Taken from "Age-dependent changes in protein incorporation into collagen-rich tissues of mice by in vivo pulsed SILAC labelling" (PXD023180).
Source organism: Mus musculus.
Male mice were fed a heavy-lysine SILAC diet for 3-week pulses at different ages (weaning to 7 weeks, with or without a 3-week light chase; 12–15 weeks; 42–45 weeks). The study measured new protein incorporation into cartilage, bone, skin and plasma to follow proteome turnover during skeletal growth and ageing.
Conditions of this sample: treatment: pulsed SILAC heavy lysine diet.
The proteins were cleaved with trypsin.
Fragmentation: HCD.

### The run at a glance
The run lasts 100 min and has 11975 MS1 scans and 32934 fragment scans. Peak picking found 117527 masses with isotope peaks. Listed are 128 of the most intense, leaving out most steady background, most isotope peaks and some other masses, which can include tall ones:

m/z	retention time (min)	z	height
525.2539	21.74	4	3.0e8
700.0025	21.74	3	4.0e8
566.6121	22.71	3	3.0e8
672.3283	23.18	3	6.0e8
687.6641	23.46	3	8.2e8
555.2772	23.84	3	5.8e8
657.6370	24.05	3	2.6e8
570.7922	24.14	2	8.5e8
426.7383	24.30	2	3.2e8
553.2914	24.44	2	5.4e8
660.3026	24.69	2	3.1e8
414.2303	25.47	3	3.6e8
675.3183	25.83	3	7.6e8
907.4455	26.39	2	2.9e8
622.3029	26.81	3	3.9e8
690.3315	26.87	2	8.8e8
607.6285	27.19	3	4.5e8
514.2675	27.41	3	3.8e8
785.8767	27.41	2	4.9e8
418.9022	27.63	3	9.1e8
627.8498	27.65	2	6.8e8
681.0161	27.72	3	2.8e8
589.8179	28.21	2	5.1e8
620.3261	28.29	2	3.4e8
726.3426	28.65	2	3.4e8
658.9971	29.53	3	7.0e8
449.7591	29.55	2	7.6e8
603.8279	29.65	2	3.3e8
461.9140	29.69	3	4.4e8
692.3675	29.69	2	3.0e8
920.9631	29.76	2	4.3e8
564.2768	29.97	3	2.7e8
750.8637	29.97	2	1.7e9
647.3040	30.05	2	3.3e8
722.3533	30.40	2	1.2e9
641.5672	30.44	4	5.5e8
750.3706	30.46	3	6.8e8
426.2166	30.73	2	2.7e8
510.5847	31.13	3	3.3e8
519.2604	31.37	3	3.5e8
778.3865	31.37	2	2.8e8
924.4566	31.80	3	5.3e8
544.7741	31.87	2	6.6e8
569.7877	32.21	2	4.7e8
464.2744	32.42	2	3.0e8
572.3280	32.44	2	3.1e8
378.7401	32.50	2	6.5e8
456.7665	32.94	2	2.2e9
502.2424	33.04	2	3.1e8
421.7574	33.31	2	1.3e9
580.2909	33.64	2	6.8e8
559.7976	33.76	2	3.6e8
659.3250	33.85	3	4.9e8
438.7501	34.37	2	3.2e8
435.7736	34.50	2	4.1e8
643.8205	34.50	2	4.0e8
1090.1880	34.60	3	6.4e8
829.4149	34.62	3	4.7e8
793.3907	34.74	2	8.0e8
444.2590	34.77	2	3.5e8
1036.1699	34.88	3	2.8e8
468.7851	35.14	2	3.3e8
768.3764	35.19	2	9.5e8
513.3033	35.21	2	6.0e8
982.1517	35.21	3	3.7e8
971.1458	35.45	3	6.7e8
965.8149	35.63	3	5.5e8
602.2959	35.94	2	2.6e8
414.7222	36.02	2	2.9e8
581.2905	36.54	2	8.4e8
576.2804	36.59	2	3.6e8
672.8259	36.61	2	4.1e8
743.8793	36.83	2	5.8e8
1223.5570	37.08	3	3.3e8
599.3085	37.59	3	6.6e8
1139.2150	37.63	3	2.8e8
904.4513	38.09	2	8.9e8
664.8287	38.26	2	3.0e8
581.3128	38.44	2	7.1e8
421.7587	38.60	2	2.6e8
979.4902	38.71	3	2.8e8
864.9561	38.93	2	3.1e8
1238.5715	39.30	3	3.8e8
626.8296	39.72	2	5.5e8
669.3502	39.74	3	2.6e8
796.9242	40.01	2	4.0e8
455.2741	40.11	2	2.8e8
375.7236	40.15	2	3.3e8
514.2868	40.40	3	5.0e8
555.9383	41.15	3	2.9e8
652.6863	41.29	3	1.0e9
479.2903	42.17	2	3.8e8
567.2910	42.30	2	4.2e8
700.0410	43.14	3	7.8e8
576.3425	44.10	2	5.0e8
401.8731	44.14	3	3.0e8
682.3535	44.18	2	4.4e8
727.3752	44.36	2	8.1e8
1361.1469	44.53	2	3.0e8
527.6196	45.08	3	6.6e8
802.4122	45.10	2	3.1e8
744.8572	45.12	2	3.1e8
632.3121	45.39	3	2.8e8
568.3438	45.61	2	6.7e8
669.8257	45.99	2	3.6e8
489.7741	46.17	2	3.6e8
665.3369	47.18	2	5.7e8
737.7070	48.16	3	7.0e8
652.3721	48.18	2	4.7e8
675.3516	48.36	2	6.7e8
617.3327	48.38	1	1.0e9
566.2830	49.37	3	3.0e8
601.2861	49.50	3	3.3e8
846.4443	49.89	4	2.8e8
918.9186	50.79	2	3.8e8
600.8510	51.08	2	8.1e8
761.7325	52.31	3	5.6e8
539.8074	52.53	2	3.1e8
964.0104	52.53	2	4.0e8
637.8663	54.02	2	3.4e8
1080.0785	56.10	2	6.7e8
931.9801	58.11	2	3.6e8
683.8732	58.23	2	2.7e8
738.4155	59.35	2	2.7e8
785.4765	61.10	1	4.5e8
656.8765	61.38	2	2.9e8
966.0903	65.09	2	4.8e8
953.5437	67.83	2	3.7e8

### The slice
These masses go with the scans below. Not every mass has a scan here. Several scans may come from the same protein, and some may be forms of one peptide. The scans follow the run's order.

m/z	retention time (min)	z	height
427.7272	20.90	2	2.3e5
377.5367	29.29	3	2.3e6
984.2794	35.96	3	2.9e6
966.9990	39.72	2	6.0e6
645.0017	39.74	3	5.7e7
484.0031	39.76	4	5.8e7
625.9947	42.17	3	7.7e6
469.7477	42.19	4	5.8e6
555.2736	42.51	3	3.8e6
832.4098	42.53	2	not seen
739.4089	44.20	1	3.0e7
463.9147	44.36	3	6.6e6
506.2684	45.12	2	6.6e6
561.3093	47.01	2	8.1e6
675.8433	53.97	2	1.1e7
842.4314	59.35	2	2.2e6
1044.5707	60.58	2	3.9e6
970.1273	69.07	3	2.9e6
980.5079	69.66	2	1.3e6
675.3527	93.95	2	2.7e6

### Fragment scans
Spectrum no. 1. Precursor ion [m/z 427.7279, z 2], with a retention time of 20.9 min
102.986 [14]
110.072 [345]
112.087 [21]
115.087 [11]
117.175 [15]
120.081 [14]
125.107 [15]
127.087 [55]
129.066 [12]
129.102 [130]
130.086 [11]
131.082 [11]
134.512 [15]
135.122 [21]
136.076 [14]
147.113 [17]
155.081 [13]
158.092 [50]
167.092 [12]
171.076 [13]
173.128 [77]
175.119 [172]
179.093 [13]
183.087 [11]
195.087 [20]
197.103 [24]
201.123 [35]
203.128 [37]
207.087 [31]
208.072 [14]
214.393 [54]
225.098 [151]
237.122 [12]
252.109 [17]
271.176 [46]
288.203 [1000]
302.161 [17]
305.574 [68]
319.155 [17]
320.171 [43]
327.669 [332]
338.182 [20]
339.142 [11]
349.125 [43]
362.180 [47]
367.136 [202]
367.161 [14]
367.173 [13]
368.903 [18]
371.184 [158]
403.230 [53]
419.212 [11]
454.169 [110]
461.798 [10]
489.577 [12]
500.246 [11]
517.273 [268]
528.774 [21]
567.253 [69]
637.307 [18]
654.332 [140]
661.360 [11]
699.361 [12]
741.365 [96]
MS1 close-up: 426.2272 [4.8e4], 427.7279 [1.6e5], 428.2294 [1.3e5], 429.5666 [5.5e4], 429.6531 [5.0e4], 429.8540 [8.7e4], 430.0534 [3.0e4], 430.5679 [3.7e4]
Assignments: 175.119 is y1, 288.203 is y2, 403.230 is y3, 517.273 is y4, 654.332 is y5, 327.669 is y5++, 741.365 is y6, 371.184 is y6++, 201.123 is b2, 338.182 is b3, 567.253 is b5, 158.092 is y1-NH3, 271.176 is y2-NH3, 500.246 is y4-NH3, 637.307 is y5-NH3, 319.155 is y5-NH3++, 362.180 is y6-H2O++, 320.171 is b3-H2O, 173.128 is a2, 419.212 is precursor-NH3++, 197.103 is internal SH-CO, 207.087 is internal SH-H2O, 225.098 is internal SH, 252.109 is internal HN, 339.142 is internal SHN, 367.136 is internal HND, 454.169 is internal SHND, 110.072 is imm H, 112.087 is imm R-NH3
Peptide call: LSHNDIR
Estimated confidence: near certain, 99%

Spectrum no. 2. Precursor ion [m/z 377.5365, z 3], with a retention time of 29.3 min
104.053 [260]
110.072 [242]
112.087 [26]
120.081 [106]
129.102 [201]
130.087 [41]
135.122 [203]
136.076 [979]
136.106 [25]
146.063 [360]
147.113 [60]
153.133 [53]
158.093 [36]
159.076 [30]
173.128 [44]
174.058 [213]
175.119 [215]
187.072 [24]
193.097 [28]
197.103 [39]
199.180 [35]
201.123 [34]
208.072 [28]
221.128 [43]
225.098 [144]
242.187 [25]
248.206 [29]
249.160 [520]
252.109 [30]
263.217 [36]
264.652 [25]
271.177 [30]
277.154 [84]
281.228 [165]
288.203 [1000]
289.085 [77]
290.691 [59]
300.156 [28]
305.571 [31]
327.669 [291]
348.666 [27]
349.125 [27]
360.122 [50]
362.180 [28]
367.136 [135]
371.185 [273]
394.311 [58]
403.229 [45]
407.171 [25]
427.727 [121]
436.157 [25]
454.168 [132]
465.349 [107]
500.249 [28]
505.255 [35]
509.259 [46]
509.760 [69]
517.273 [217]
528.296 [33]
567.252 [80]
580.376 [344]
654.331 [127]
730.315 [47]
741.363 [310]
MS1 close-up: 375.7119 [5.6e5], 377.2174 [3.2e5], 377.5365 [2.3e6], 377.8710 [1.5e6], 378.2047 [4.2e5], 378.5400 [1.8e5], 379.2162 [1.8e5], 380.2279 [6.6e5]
Against scan 1, the neutral mass is about 276.15 Da heavier. Recurring here: scan 1's y1, y2, y3, y4, y5, y5++, y6 and y6++.
Assignments: 175.119 is y1, 288.203 is y2, 403.229 is y3, 517.273 is y4, 654.331 is y5, 327.669 is y5++, 741.363 is y6, 371.185 is y6++, 427.727 is y7++, 509.259 is y8++, 277.154 is b2, 158.093 is y1-NH3, 271.177 is y2-NH3, 500.249 is y4-NH3, 362.180 is y6-H2O++, 249.160 is a2, 173.128 is internal LS-CO, 197.103 is internal SH-CO, 201.123 is internal LS, 225.098 is internal SH, 252.109 is internal HN, 367.136 is internal HND, 454.168 is internal SHND, 110.072 is imm H, 112.087 is imm R-NH3, 136.076 is imm Y
Peptide call: LYLSHNDIR
Estimated confidence: near certain, 99%

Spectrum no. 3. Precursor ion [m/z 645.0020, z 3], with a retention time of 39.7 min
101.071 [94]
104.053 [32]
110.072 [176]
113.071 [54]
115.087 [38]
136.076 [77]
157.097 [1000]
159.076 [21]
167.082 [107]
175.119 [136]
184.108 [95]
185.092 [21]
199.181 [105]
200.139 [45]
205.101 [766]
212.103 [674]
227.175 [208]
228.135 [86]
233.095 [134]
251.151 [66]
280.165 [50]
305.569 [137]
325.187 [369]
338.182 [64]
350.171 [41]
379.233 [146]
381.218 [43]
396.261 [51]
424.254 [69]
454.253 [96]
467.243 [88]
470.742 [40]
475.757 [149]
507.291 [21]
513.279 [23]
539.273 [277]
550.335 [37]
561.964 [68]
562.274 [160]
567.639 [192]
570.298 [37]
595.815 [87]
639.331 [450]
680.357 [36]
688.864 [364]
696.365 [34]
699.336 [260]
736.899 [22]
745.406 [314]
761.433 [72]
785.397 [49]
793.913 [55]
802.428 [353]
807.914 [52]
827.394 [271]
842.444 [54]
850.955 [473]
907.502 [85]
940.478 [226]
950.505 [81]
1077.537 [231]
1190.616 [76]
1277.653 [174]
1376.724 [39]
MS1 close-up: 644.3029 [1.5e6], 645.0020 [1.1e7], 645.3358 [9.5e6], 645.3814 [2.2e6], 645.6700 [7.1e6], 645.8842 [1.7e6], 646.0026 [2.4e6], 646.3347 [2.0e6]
Assignments: 175.119 is y1, 562.274 is y4, 699.336 is y5, 350.171 is y5++, 827.394 is y6, 940.478 is y7, 470.742 is y7++, 1077.537 is y8, 539.273 is y8++, 1190.616 is y9, 595.815 is y9++, 1277.653 is y10, 639.331 is y10++, 1376.724 is y11, 688.864 is y11++, 745.406 is y12++, 802.428 is y13++, 850.955 is y14++, 567.639 is y14+++, 233.095 is b2, 680.357 is y11-NH3++, 736.899 is y12-NH3++, 793.913 is y13-NH3++, 842.444 is y14-NH3++, 205.101 is a2, 184.108 is internal PN-CO, 200.139 is internal NL-CO, 212.103 is internal PN, 228.135 is internal NL, 251.151 is internal LH, 325.187 is internal PNL, 338.182 is internal SLH, 424.254 is internal PNLV, 101.071 is imm Q, 104.053 is imm M, 110.072 is imm H
Peptide call: TMPNLVSLHLQHC[+57.0215]NIR
Estimated confidence: near certain, 99%

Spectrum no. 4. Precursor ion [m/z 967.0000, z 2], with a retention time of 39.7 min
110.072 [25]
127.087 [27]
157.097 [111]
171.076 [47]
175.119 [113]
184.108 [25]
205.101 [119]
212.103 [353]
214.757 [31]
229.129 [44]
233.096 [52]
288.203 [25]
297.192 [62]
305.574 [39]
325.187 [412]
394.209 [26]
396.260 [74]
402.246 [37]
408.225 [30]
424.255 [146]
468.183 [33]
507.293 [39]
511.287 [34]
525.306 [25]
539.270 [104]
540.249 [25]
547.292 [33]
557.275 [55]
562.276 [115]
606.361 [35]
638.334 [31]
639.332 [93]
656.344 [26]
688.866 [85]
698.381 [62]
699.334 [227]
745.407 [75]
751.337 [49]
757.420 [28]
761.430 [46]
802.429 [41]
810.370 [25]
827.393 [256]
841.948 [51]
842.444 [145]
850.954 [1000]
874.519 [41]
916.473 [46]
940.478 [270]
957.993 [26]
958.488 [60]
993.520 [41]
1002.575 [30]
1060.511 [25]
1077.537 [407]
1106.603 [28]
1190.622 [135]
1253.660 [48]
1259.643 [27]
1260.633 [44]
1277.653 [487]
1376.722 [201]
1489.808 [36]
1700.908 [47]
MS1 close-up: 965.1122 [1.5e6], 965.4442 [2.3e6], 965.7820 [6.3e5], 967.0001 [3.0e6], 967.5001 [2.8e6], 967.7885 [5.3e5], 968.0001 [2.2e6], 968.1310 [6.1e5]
Same neutral mass as scan 3, in a different charge state and at about the same time. Recurring here: scan 3's y9, y10, y10++, y11, y11++, y12++, y13++ and y14++.
Assignments: 175.119 is y1, 288.203 is y2, 402.246 is y3, 562.276 is y4, 699.334 is y5, 827.393 is y6, 940.478 is y7, 1077.537 is y8, 539.270 is y8++, 1190.622 is y9, 1277.653 is y10, 639.332 is y10++, 1376.722 is y11, 688.866 is y11++, 1489.808 is y12, 745.407 is y12++, 802.429 is y13++, 1700.908 is y14, 850.954 is y14++, 916.473 is y15++, 233.096 is b2, 557.275 is b5, 656.344 is b6, 993.520 is b9, 1106.603 is b10, 810.370 is y6-NH3, 1060.511 is y8-NH3, 1259.643 is y10-H2O, 1260.633 is y10-NH3, 841.948 is y14-H2O++, 842.444 is y14-NH3++, 540.249 is b5-NH3, 638.334 is b6-H2O, 205.101 is a2, 957.993 is precursor-H2O++, 958.488 is precursor-NH3++, 184.108 is internal PN-CO, 212.103 is internal PN, 325.187 is internal PNL, 424.255 is internal PNLV, 511.287 is internal PNLVS, 110.072 is imm H
Peptide call: TMPNLVSLHLQHC[+57.0215]NIR
Estimated confidence: near certain, 99%

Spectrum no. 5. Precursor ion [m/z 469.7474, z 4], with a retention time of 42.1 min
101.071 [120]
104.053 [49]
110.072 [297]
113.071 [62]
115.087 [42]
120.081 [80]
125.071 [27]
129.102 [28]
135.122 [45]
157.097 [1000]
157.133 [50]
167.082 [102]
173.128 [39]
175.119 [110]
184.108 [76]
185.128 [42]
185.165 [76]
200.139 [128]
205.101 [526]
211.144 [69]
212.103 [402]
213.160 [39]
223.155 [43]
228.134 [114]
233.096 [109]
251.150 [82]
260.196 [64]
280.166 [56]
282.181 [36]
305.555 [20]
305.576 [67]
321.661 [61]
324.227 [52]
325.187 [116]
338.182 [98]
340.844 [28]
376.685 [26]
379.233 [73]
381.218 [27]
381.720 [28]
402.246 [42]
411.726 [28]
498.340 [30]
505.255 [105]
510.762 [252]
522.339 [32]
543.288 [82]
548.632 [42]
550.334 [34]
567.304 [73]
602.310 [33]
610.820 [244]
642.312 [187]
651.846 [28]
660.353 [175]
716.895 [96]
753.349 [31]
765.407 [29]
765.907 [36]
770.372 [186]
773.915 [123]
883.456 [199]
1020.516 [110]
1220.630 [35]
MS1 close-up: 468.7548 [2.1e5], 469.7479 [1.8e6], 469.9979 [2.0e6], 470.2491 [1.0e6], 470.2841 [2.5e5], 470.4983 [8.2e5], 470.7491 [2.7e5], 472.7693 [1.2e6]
Relative to scan 3, this peptide measures about 57.02 Da lighter. The peaks in common include that scan's b2 and y1. Shifted by that mass, divided by the ion's charge: that scan's y4 to 505.255, y5 to 642.312, y5++ to 321.661, y6 to 770.372, y7 to 883.456.
Assignments: 175.119 is y1, 402.246 is y3, 505.255 is y4, 642.312 is y5, 321.661 is y5++, 770.372 is y6, 883.456 is y7, 1020.516 is y8, 510.762 is y8++, 340.844 is y8+++, 567.304 is y9++, 1220.630 is y10, 610.820 is y10++, 660.353 is y11++, 716.895 is y12++, 773.915 is y13++, 548.632 is y14+++, 411.726 is y14++++, 233.096 is b2, 753.349 is y6-NH3, 602.310 is y10-NH3++, 651.846 is y11-NH3++, 765.407 is y13-NH3++, 205.101 is a2, 184.108 is internal PN-CO, 185.165 is internal LV-CO, 200.139 is internal NL-CO, 212.103 is internal PN, 213.160 is internal LV, 223.155 is internal LH-CO, 228.134 is internal NL, 251.150 is internal LH, 325.187 is internal PNL, 338.182 is internal SLH, 101.071 is imm Q, 104.053 is imm M, 110.072 is imm H, 765.907 is y13-NH3++ isotope
Peptide call: TMPNLVSLHLQHCNIR
Estimated confidence: near certain, 99%

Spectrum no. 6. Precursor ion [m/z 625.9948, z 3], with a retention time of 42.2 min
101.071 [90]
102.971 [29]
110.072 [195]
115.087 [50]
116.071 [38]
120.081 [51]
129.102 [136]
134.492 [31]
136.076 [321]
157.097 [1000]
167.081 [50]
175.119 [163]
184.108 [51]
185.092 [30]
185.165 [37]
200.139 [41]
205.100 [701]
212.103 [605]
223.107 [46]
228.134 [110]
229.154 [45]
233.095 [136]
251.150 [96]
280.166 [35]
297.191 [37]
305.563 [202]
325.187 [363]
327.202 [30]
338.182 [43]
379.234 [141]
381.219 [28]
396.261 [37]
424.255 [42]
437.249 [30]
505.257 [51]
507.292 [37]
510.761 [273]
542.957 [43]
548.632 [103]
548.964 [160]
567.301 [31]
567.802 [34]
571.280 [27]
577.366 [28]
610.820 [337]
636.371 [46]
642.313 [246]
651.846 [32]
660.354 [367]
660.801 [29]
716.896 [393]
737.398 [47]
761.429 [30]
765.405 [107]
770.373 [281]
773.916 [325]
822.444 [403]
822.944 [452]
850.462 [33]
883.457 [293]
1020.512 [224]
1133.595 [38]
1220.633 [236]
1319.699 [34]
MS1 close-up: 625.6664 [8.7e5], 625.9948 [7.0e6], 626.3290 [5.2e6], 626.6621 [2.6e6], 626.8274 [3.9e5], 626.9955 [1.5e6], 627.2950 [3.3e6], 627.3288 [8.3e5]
The same neutral mass as scan 5, at another charge and at about the same time. The peaks in common include that scan's y8++, y9++, y10, y10++, y11++, y12++, y13++ and y14+++.
Assignments: 175.119 is y1, 505.257 is y4, 642.313 is y5, 770.373 is y6, 883.457 is y7, 1020.512 is y8, 510.761 is y8++, 1133.595 is y9, 567.301 is y9++, 1220.633 is y10, 610.820 is y10++, 1319.699 is y11, 660.354 is y11++, 716.896 is y12++, 773.916 is y13++, 822.444 is y14++, 548.632 is y14+++, 233.095 is b2, 651.846 is y11-NH3++, 765.405 is y13-NH3++, 205.100 is a2, 184.108 is internal PN-CO, 200.139 is internal NL-CO, 212.103 is internal PN, 228.134 is internal NL, 251.150 is internal LH, 325.187 is internal PNL, 327.202 is internal NLV, 338.182 is internal SLH, 424.255 is internal PNLV, 437.249 is internal VSLH, 101.071 is imm Q, 110.072 is imm H, 548.964 is y14+++ isotope, 567.802 is y9++ isotope, 822.944 is y14++ isotope
Peptide call: TMPNLVSLHLQHCNIR
Estimated confidence: near certain, 99%

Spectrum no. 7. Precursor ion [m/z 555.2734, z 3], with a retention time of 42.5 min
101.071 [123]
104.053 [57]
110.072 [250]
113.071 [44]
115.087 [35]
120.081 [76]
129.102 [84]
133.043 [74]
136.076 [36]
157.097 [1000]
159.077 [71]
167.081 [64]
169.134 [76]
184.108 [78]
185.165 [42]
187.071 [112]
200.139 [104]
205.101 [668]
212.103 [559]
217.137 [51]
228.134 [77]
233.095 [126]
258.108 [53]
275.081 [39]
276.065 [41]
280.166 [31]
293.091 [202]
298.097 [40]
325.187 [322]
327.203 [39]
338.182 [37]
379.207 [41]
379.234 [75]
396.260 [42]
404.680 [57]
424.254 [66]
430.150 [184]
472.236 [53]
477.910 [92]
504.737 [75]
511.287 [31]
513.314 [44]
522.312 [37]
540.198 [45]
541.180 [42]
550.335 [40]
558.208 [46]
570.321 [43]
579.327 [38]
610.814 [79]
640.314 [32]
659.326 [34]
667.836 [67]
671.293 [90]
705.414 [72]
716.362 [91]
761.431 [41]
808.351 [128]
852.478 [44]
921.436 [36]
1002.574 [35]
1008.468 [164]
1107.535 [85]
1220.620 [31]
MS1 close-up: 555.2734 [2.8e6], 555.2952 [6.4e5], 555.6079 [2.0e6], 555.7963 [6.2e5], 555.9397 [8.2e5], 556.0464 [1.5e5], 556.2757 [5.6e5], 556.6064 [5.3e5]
Relative to scan 5, this peptide measures about 212.16 Da lighter. Recurring here: scan 5's b2. Shifted by that mass: that scan's y4 to 293.091 (y2 here), y5 to 430.150 (y3 here), y6 to 558.208 (y4 here), y7 to 671.293 (y5 here), y8 to 808.351 (y6 here).
Assignments: 293.091 is y2, 430.150 is y3, 558.208 is y4, 671.293 is y5, 808.351 is y6, 404.680 is y6++, 921.436 is y7, 1008.468 is y8, 504.737 is y8++, 1107.535 is y9, 1220.620 is y10, 610.814 is y10++, 667.836 is y11++, 716.362 is y12++, 477.910 is y12+++, 233.095 is b2, 275.081 is y2-H2O, 276.065 is y2-NH3, 540.198 is y4-H2O, 541.180 is y4-NH3, 659.326 is y11-NH3++, 205.101 is a2, 325.187 is internal PNL, 327.203 is internal NLV, 338.182 is internal SLH, 379.207 is internal HLQ, 424.254 is internal PNLV, 511.287 is internal PNLVS, 101.071 is imm Q, 104.053 is imm M, 110.072 is imm H, 133.043 is imm C(cam)
Peptide call: TMPNLVSLHLQHC[+57.0215]N
Estimated confidence: near certain, 99%

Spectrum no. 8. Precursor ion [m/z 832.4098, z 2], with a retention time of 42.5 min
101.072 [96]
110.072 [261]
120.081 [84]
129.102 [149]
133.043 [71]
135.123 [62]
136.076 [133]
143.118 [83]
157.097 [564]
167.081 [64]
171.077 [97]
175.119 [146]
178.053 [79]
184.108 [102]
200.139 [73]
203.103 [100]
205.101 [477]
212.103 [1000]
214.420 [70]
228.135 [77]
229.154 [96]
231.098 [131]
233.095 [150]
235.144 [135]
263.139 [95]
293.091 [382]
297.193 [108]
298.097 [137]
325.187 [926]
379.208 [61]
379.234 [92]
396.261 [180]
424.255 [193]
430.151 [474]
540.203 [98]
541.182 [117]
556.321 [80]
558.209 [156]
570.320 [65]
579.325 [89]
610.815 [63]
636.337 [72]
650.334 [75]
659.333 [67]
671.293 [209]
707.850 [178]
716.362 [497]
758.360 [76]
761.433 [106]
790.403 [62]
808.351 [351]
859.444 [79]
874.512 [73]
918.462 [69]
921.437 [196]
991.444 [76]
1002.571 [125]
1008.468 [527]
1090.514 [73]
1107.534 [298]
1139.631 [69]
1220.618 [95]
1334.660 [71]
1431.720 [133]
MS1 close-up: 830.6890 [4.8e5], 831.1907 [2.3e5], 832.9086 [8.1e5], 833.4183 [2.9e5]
Same neutral mass as scan 7, at another charge and at about the same time. Shared peaks include that scan's y5, y6, y7, y8, y9, y10, y10++ and y12++.
Assignments: 293.091 is y2, 430.151 is y3, 558.209 is y4, 671.293 is y5, 808.351 is y6, 921.437 is y7, 1008.468 is y8, 1107.534 is y9, 1220.618 is y10, 610.815 is y10++, 1334.660 is y11, 1431.720 is y12, 716.362 is y12++, 233.095 is b2, 540.203 is y4-H2O, 541.182 is y4-NH3, 991.444 is y8-NH3, 1090.514 is y9-NH3, 707.850 is y12-NH3++, 205.101 is a2, 184.108 is internal PN-CO, 200.139 is internal NL-CO, 212.103 is internal PN, 228.135 is internal NL, 298.097 is internal HC[+57.0215], 325.187 is internal PNL, 379.208 is internal HLQ, 424.255 is internal PNLV, 101.072 is imm Q, 110.072 is imm H, 133.043 is imm C(cam)
Peptide call: TMPNLVSLHLQHC[+57.0215]N
Estimated confidence: near certain, 99%

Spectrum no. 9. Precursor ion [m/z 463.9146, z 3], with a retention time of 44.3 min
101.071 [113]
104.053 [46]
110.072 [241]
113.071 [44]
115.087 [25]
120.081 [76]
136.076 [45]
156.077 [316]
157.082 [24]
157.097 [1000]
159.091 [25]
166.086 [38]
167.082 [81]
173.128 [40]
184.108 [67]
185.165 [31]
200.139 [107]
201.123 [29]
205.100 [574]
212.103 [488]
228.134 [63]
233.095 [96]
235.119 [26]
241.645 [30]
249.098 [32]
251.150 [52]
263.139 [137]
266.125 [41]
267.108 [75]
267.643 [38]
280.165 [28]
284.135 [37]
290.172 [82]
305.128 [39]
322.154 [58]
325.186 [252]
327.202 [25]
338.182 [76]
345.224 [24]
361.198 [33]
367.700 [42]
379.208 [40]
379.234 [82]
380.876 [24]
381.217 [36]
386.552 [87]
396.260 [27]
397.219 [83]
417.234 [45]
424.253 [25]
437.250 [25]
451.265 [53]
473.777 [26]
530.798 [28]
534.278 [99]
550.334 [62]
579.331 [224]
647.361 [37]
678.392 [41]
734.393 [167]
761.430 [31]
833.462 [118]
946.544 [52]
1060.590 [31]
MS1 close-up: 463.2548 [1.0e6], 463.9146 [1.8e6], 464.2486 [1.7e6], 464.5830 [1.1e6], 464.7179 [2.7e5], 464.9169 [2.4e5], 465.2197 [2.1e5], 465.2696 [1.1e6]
Compared with scan 7, the neutral mass is about 274.08 Da lighter. The peaks in common include that scan's b2. Moved by the same mass, divided by the ion's charge: scan 7's y3 to 156.077 (y1 here), y4 to 284.135 (y2 here), y5 to 397.219 (y3 here), y6 to 534.278 (y4 here), y6++ to 267.643 (y4++ here).
Assignments: 156.077 is y1, 284.135 is y2, 397.219 is y3, 534.278 is y4, 267.643 is y4++, 647.361 is y5, 734.393 is y6, 367.700 is y6++, 833.462 is y7, 417.234 is y7++, 946.544 is y8, 473.777 is y8++, 1060.590 is y9, 530.798 is y9++, 386.552 is y10+++, 233.095 is b2, 266.125 is y2-H2O, 267.108 is y2-NH3, 379.208 is y3-H2O, 205.100 is a2, 325.186 is internal PNL, 327.202 is internal NLV, 338.182 is internal SLH, 424.253 is internal PNLV, 437.250 is internal VSLH, 451.265 is internal SLHL, 101.071 is imm Q, 104.053 is imm M, 110.072 is imm H, 157.082 is y1 isotope
Peptide call: TMPNLVSLHLQH
Estimated confidence: near certain, 99%

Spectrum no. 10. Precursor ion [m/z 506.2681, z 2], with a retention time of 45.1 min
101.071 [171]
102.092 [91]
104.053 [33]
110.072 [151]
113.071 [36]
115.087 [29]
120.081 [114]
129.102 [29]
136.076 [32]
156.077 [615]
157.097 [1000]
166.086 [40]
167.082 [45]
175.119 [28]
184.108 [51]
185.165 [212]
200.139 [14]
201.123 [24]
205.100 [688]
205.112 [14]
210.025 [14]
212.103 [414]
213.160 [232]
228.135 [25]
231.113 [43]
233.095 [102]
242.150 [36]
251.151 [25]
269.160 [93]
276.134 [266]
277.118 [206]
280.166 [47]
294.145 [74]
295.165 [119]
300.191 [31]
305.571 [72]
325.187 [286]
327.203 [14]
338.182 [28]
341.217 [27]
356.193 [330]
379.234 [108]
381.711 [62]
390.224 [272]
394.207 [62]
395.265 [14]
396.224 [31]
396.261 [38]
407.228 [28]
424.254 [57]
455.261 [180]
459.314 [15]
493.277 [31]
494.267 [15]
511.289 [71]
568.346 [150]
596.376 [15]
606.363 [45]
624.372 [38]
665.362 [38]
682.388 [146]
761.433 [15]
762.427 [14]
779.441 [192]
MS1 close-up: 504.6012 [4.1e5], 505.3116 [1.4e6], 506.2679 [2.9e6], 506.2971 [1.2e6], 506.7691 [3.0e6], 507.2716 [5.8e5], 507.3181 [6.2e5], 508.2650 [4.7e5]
Compared with scan 9, the neutral mass is about 378.20 Da lighter. The peaks in common include that scan's b2 and y1. Moved by the same mass, divided by the ion's charge: that scan's y5 to 269.160 (y2 here), y6 to 356.193 (y3 here), y7 to 455.261 (y4 here), y7++ to 228.135 (y4++ here), y8 to 568.346 (y5 here).
Assignments: 156.077 is y1, 269.160 is y2, 356.193 is y3, 455.261 is y4, 228.135 is y4++, 568.346 is y5, 682.388 is y6, 779.441 is y7, 390.224 is y7++, 233.095 is b2, 251.151 is y2-H2O, 338.182 is y3-H2O, 665.362 is y6-NH3, 761.433 is y7-H2O, 381.711 is y7-NH3++, 205.100 is a2, 184.108 is internal PN-CO, 185.165 is internal LV-CO, 201.123 is internal SL, 212.103 is internal PN, 213.160 is internal LV, 300.191 is internal LVS, 325.187 is internal PNL, 327.203 is internal NLV, 424.254 is internal PNLV, 511.289 is internal PNLVS, 624.372 is internal PNLVSL, 104.053 is imm M, 110.072 is imm H
Peptide call: TMPNLVSLH
Estimated confidence: near certain, 99%

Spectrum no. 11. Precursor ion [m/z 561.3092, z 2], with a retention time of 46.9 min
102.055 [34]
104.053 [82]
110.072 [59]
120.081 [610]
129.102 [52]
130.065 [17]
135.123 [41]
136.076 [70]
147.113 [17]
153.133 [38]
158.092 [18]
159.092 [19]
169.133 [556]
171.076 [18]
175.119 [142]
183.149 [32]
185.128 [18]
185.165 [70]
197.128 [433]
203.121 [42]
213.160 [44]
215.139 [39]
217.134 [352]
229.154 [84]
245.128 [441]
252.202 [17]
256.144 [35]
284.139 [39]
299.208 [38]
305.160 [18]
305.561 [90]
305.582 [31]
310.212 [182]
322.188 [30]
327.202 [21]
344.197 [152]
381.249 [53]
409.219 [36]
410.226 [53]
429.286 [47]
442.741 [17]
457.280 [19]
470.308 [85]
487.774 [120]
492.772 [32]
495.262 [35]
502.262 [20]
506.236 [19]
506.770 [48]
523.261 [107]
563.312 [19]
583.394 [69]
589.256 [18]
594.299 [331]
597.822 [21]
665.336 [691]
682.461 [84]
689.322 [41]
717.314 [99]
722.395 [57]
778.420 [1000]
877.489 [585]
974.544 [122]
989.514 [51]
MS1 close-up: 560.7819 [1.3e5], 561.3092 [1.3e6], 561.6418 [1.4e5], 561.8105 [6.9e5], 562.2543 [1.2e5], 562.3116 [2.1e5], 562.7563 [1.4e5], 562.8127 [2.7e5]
Assignments: 175.119 is y1, 322.188 is y2, 409.219 is y3, 523.261 is y4, 594.299 is y5, 665.336 is y6, 778.420 is y7, 877.489 is y8, 974.544 is y9, 487.774 is y9++, 245.128 is b2, 344.197 is b3, 457.280 is b4, 158.092 is y1-NH3, 305.160 is y2-NH3, 506.236 is y4-NH3, 217.134 is a2, 429.286 is a4, 169.133 is internal PV-CO, 185.128 is internal LA, 185.165 is internal VL-CO, 197.128 is internal PV, 213.160 is internal VL, 310.212 is internal PVL, 381.249 is internal PVLA, 120.081 is imm F
Peptide call: FPVLAANSFR
Estimated confidence: near certain, 99%

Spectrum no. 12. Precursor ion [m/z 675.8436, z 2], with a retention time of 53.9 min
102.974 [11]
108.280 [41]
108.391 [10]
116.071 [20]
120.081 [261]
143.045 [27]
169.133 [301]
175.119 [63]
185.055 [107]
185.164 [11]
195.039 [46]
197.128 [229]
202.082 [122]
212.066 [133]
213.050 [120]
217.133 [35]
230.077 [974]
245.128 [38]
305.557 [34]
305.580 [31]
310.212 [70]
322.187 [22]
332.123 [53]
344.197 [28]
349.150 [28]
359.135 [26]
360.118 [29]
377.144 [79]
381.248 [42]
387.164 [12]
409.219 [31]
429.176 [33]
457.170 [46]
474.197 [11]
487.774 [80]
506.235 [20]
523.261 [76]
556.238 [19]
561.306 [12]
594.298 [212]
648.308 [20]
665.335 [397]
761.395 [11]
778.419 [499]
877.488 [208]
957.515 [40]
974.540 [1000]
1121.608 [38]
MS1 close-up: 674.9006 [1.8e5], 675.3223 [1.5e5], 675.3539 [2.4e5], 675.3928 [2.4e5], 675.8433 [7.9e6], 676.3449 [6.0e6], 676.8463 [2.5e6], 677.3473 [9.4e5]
Relative to scan 11, this peptide measures about 229.07 Da heavier. The peaks in common include that scan's y3, y4, y5, y6, y7, y8, y9 and y9++. Moved by the same mass: scan 11's b2 to 474.197 (b4 here).
Assignments: 175.119 is y1, 322.187 is y2, 409.219 is y3, 523.261 is y4, 594.298 is y5, 665.335 is y6, 778.419 is y7, 877.488 is y8, 974.540 is y9, 487.774 is y9++, 1121.608 is y10, 561.306 is y10++, 230.077 is b2, 377.144 is b3, 474.197 is b4, 506.235 is y4-NH3, 648.308 is y6-NH3, 761.395 is y7-NH3, 957.515 is y9-NH3, 212.066 is b2-H2O, 213.050 is b2-NH3, 359.135 is b3-H2O, 360.118 is b3-NH3, 457.170 is b4-NH3, 556.238 is b5-NH3, 202.082 is a2, 349.150 is a3, 169.133 is internal PV-CO, 197.128 is internal PV, 217.133 is internal FP-CO, 245.128 is internal FP, 310.212 is internal PVL, 344.197 is internal FPV, 381.248 is internal PVLA, 120.081 is imm F
Peptide call: NN[+0.9840]FPVLAANSFR
Estimated confidence: likely, 70%
Not ruled out: N[+0.9840]NFPVLAANSFR (long shot, 30%)

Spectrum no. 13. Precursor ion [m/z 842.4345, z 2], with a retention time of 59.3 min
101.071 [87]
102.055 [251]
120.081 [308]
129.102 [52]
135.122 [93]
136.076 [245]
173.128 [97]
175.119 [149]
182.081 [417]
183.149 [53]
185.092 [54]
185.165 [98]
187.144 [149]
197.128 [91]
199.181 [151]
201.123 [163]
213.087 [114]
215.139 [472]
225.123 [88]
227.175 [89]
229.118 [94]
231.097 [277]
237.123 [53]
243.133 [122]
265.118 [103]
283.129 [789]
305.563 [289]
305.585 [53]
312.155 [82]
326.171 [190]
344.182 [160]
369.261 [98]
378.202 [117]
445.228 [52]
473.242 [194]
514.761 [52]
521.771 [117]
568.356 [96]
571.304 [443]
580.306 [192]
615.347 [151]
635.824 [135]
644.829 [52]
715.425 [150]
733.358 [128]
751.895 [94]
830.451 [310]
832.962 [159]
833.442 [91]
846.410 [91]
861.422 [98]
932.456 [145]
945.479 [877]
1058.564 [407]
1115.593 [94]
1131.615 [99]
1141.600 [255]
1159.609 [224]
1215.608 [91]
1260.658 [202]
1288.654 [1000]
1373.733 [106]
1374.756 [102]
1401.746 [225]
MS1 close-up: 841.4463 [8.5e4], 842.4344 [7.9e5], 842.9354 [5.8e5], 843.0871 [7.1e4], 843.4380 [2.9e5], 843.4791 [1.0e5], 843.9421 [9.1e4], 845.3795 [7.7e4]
Assignments: 182.081 is y1, 283.129 is y2, 369.261 is b3, 568.356 is b6, 715.425 is b7, 830.451 is b8, 945.479 is b9, 473.242 is b9++, 1058.564 is b10, 1159.609 is b11, 580.306 is b11++, 1288.654 is b12, 644.829 is b12++, 1401.746 is b13, 751.895 is b14++, 265.118 is y2-H2O, 378.202 is y3-H2O, 1141.600 is b11-H2O, 571.304 is b11-H2O++, 635.824 is b12-H2O++, 185.165 is a2, 1131.615 is a11, 1260.658 is a12, 1373.733 is a13, 187.144 is internal LT-CO, 197.128 is internal LT-H2O, 201.123 is internal DL-CO, 213.087 is internal TE-H2O, 215.139 is internal LT, 225.123 is internal EL-H2O, 229.118 is internal DL, 231.097 is internal TE, 243.133 is internal EL, 326.171 is internal LTE-H2O, 344.182 is internal LTE, 445.228 is internal TELT, 102.055 is imm E, 120.081 is imm F, 136.076 is imm Y
Peptide call: VLRAGAFDDLTELTY
Estimated confidence: near certain, 99%

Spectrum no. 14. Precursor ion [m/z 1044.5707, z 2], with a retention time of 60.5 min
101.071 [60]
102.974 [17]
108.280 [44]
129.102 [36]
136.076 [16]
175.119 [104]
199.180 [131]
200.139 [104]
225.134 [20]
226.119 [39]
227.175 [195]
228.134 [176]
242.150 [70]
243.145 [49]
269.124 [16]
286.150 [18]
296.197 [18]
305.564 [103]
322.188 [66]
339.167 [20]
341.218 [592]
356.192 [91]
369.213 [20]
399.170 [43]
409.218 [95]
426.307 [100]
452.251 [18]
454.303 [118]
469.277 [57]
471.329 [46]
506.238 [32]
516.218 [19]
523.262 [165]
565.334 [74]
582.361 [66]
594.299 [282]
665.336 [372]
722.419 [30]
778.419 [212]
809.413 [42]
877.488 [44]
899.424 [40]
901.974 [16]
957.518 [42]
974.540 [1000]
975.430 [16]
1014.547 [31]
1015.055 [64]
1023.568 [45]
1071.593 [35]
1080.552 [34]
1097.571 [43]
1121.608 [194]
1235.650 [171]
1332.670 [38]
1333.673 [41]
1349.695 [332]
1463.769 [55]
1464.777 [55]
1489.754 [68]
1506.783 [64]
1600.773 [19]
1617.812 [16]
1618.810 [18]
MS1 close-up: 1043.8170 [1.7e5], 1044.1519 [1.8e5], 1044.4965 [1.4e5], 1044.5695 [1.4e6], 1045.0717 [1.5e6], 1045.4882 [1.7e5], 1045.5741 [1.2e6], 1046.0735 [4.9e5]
Against scan 11, the neutral mass is about 966.52 Da heavier. Shared peaks include that scan's y2, y3, y4, y5, y6, y7, y8 and y9.
Assignments: 175.119 is y1, 322.188 is y2, 409.218 is y3, 523.262 is y4, 594.299 is y5, 665.336 is y6, 778.419 is y7, 877.488 is y8, 974.540 is y9, 1121.608 is y10, 1235.650 is y11, 1349.695 is y12, 1506.783 is y13, 227.175 is b2, 341.218 is b3, 454.303 is b4, 582.361 is b5, 957.518 is b17++, 506.238 is y4-NH3, 1332.670 is y12-NH3, 1489.754 is y13-NH3, 1617.812 is y14-NH3, 809.413 is y14-NH3++, 565.334 is b5-NH3, 722.419 is b6-NH3, 1097.571 is b9-NH3, 199.180 is a2, 426.307 is a4, 200.139 is internal LN-CO, 228.134 is internal LN, 242.150 is internal LQ, 286.150 is internal QR[+0.9840], 356.192 is internal NLQ, 469.277 is internal LNLQ, 101.071 is imm Q, 1333.673 is y12-NH3 isotope, 1618.810 is y14-NH3 isotope
Peptide call: LLNLQR[+0.9840]NNFPVLAANSFR
Estimated confidence: very likely, 90%

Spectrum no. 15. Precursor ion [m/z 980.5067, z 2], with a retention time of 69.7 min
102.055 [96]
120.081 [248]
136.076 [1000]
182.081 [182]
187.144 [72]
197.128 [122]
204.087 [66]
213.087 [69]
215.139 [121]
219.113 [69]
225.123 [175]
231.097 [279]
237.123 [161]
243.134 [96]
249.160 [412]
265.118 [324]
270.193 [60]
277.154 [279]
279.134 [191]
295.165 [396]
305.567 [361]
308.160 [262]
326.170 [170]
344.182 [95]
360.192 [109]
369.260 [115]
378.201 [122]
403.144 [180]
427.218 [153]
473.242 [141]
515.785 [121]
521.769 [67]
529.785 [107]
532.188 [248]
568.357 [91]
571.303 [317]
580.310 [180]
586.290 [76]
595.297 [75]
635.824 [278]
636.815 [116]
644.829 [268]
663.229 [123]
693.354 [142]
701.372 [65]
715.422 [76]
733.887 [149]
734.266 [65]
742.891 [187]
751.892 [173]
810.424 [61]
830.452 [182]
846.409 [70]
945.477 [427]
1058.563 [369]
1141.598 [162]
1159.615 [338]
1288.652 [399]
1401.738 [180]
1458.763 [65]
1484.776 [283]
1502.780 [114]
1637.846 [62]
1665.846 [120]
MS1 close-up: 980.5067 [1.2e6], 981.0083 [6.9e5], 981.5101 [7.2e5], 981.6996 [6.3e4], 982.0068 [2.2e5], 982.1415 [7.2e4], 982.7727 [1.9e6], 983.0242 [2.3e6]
Against scan 13, the neutral mass is about 276.14 Da heavier. The peaks in common include scan 13's b10, b11, b11++, b12, b12++, b13, b14++ and y1.
Assignments: 182.081 is y1, 295.165 is y2, 369.260 is b3, 568.357 is b6, 715.422 is b7, 830.452 is b8, 945.477 is b9, 473.242 is b9++, 1058.563 is b10, 529.785 is b10++, 1159.615 is b11, 580.310 is b11++, 1288.652 is b12, 644.829 is b12++, 1401.738 is b13, 701.372 is b13++, 1502.780 is b14, 751.892 is b14++, 1665.846 is b15, 277.154 is y2-H2O, 1141.598 is b11-H2O, 571.303 is b11-H2O++, 635.824 is b12-H2O++, 1484.776 is b14-H2O, 742.891 is b14-H2O++, 1637.846 is a15, 187.144 is internal LT-CO, 197.128 is internal LT-H2O, 213.087 is internal TE-H2O, 215.139 is internal LT, 219.113 is internal AF, 225.123 is internal EL-H2O, 231.097 is internal TE, 237.123 is internal TY-CO, 243.134 is internal EL, 265.118 is internal TY, 270.193 is internal LR, 326.170 is internal LTE-H2O, 344.182 is internal LTE, 360.192 is internal LTY-H2O, 378.201 is internal LTY, 102.055 is imm E, 120.081 is imm F, 136.076 is imm Y
Peptide call: VLRAGAFDDLTELTYLY
Estimated confidence: near certain, 99%

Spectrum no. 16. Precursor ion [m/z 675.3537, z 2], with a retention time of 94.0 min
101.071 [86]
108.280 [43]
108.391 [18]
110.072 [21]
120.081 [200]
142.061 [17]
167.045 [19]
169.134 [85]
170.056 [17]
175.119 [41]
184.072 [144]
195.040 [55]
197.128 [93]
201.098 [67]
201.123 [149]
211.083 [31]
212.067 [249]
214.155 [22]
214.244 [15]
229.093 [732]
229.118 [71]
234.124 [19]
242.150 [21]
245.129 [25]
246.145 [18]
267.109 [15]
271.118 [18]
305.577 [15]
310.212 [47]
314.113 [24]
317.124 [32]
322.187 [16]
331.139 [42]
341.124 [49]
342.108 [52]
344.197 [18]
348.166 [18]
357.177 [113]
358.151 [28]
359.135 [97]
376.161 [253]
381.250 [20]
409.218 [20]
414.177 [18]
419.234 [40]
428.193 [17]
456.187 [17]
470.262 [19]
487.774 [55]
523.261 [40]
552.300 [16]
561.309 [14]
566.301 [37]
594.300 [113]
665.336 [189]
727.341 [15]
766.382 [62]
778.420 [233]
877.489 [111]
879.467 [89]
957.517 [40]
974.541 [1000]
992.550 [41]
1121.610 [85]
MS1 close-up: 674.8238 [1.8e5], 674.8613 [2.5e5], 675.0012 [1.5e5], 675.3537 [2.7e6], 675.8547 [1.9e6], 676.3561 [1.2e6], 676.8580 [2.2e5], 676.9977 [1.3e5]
Compared with scan 11, the neutral mass is about 228.09 Da heavier. Shared peaks include that scan's y3, y4, y5, y6, y7, y8, y9 and y9++.
Assignments: 175.119 is y1, 322.187 is y2, 409.218 is y3, 523.261 is y4, 594.300 is y5, 665.336 is y6, 778.420 is y7, 877.489 is y8, 974.541 is y9, 487.774 is y9++, 1121.610 is y10, 561.309 is y10++, 229.093 is b2, 376.161 is b3, 957.517 is y9-NH3, 552.300 is y10-H2O++, 211.083 is b2-H2O, 212.067 is b2-NH3, 358.151 is b3-H2O, 359.135 is b3-NH3, 456.187 is b4-NH3, 201.098 is a2, 348.166 is a3, 169.134 is internal PV-CO, 197.128 is internal PV, 245.129 is internal FP, 310.212 is internal PVL, 344.197 is internal FPV, 381.250 is internal PVLA, 120.081 is imm F
Peptide call: NNFPVLAANSFR
Estimated confidence: near certain, 99%

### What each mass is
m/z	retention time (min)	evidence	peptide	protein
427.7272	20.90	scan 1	LSHNDIR	Chad
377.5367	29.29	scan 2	LYLSHNDIR	Chad
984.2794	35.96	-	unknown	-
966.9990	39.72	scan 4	TMPNLVSLHLQHC[+57.0215]NIR	Chad
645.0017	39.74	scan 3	TMPNLVSLHLQHC[+57.0215]NIR	Chad
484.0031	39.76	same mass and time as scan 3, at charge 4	TMPNLVSLHLQHC[+57.0215]NIR	Chad
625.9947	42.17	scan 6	TMPNLVSLHLQHCNIR	Chad
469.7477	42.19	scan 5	TMPNLVSLHLQHCNIR	Chad
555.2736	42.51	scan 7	TMPNLVSLHLQHC[+57.0215]N	Chad
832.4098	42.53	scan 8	TMPNLVSLHLQHC[+57.0215]N	Chad
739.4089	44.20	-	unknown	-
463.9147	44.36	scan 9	TMPNLVSLHLQH	Chad
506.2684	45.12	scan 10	TMPNLVSLH	Chad
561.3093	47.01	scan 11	FPVLAANSFR	Chad
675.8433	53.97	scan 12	NN[+0.9840]FPVLAANSFR (site uncertain)	Chad
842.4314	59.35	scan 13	VLRAGAFDDLTELTY	Chad
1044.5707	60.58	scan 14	LLNLQR[+0.9840]NNFPVLAANSFR	Chad
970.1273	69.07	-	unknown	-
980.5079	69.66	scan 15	VLRAGAFDDLTELTYLY	Chad
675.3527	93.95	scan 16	NNFPVLAANSFR	Chad

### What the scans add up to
- Scans 1, 2, 3, 4, 5, 6, 7, 8, 9, 10, 11, 12, 13, 14, 15 and 16: 11 peptides of Chondroadherin (Chad, O55226). These scans cover residues 54-87 and 103-128 of its 358 residues.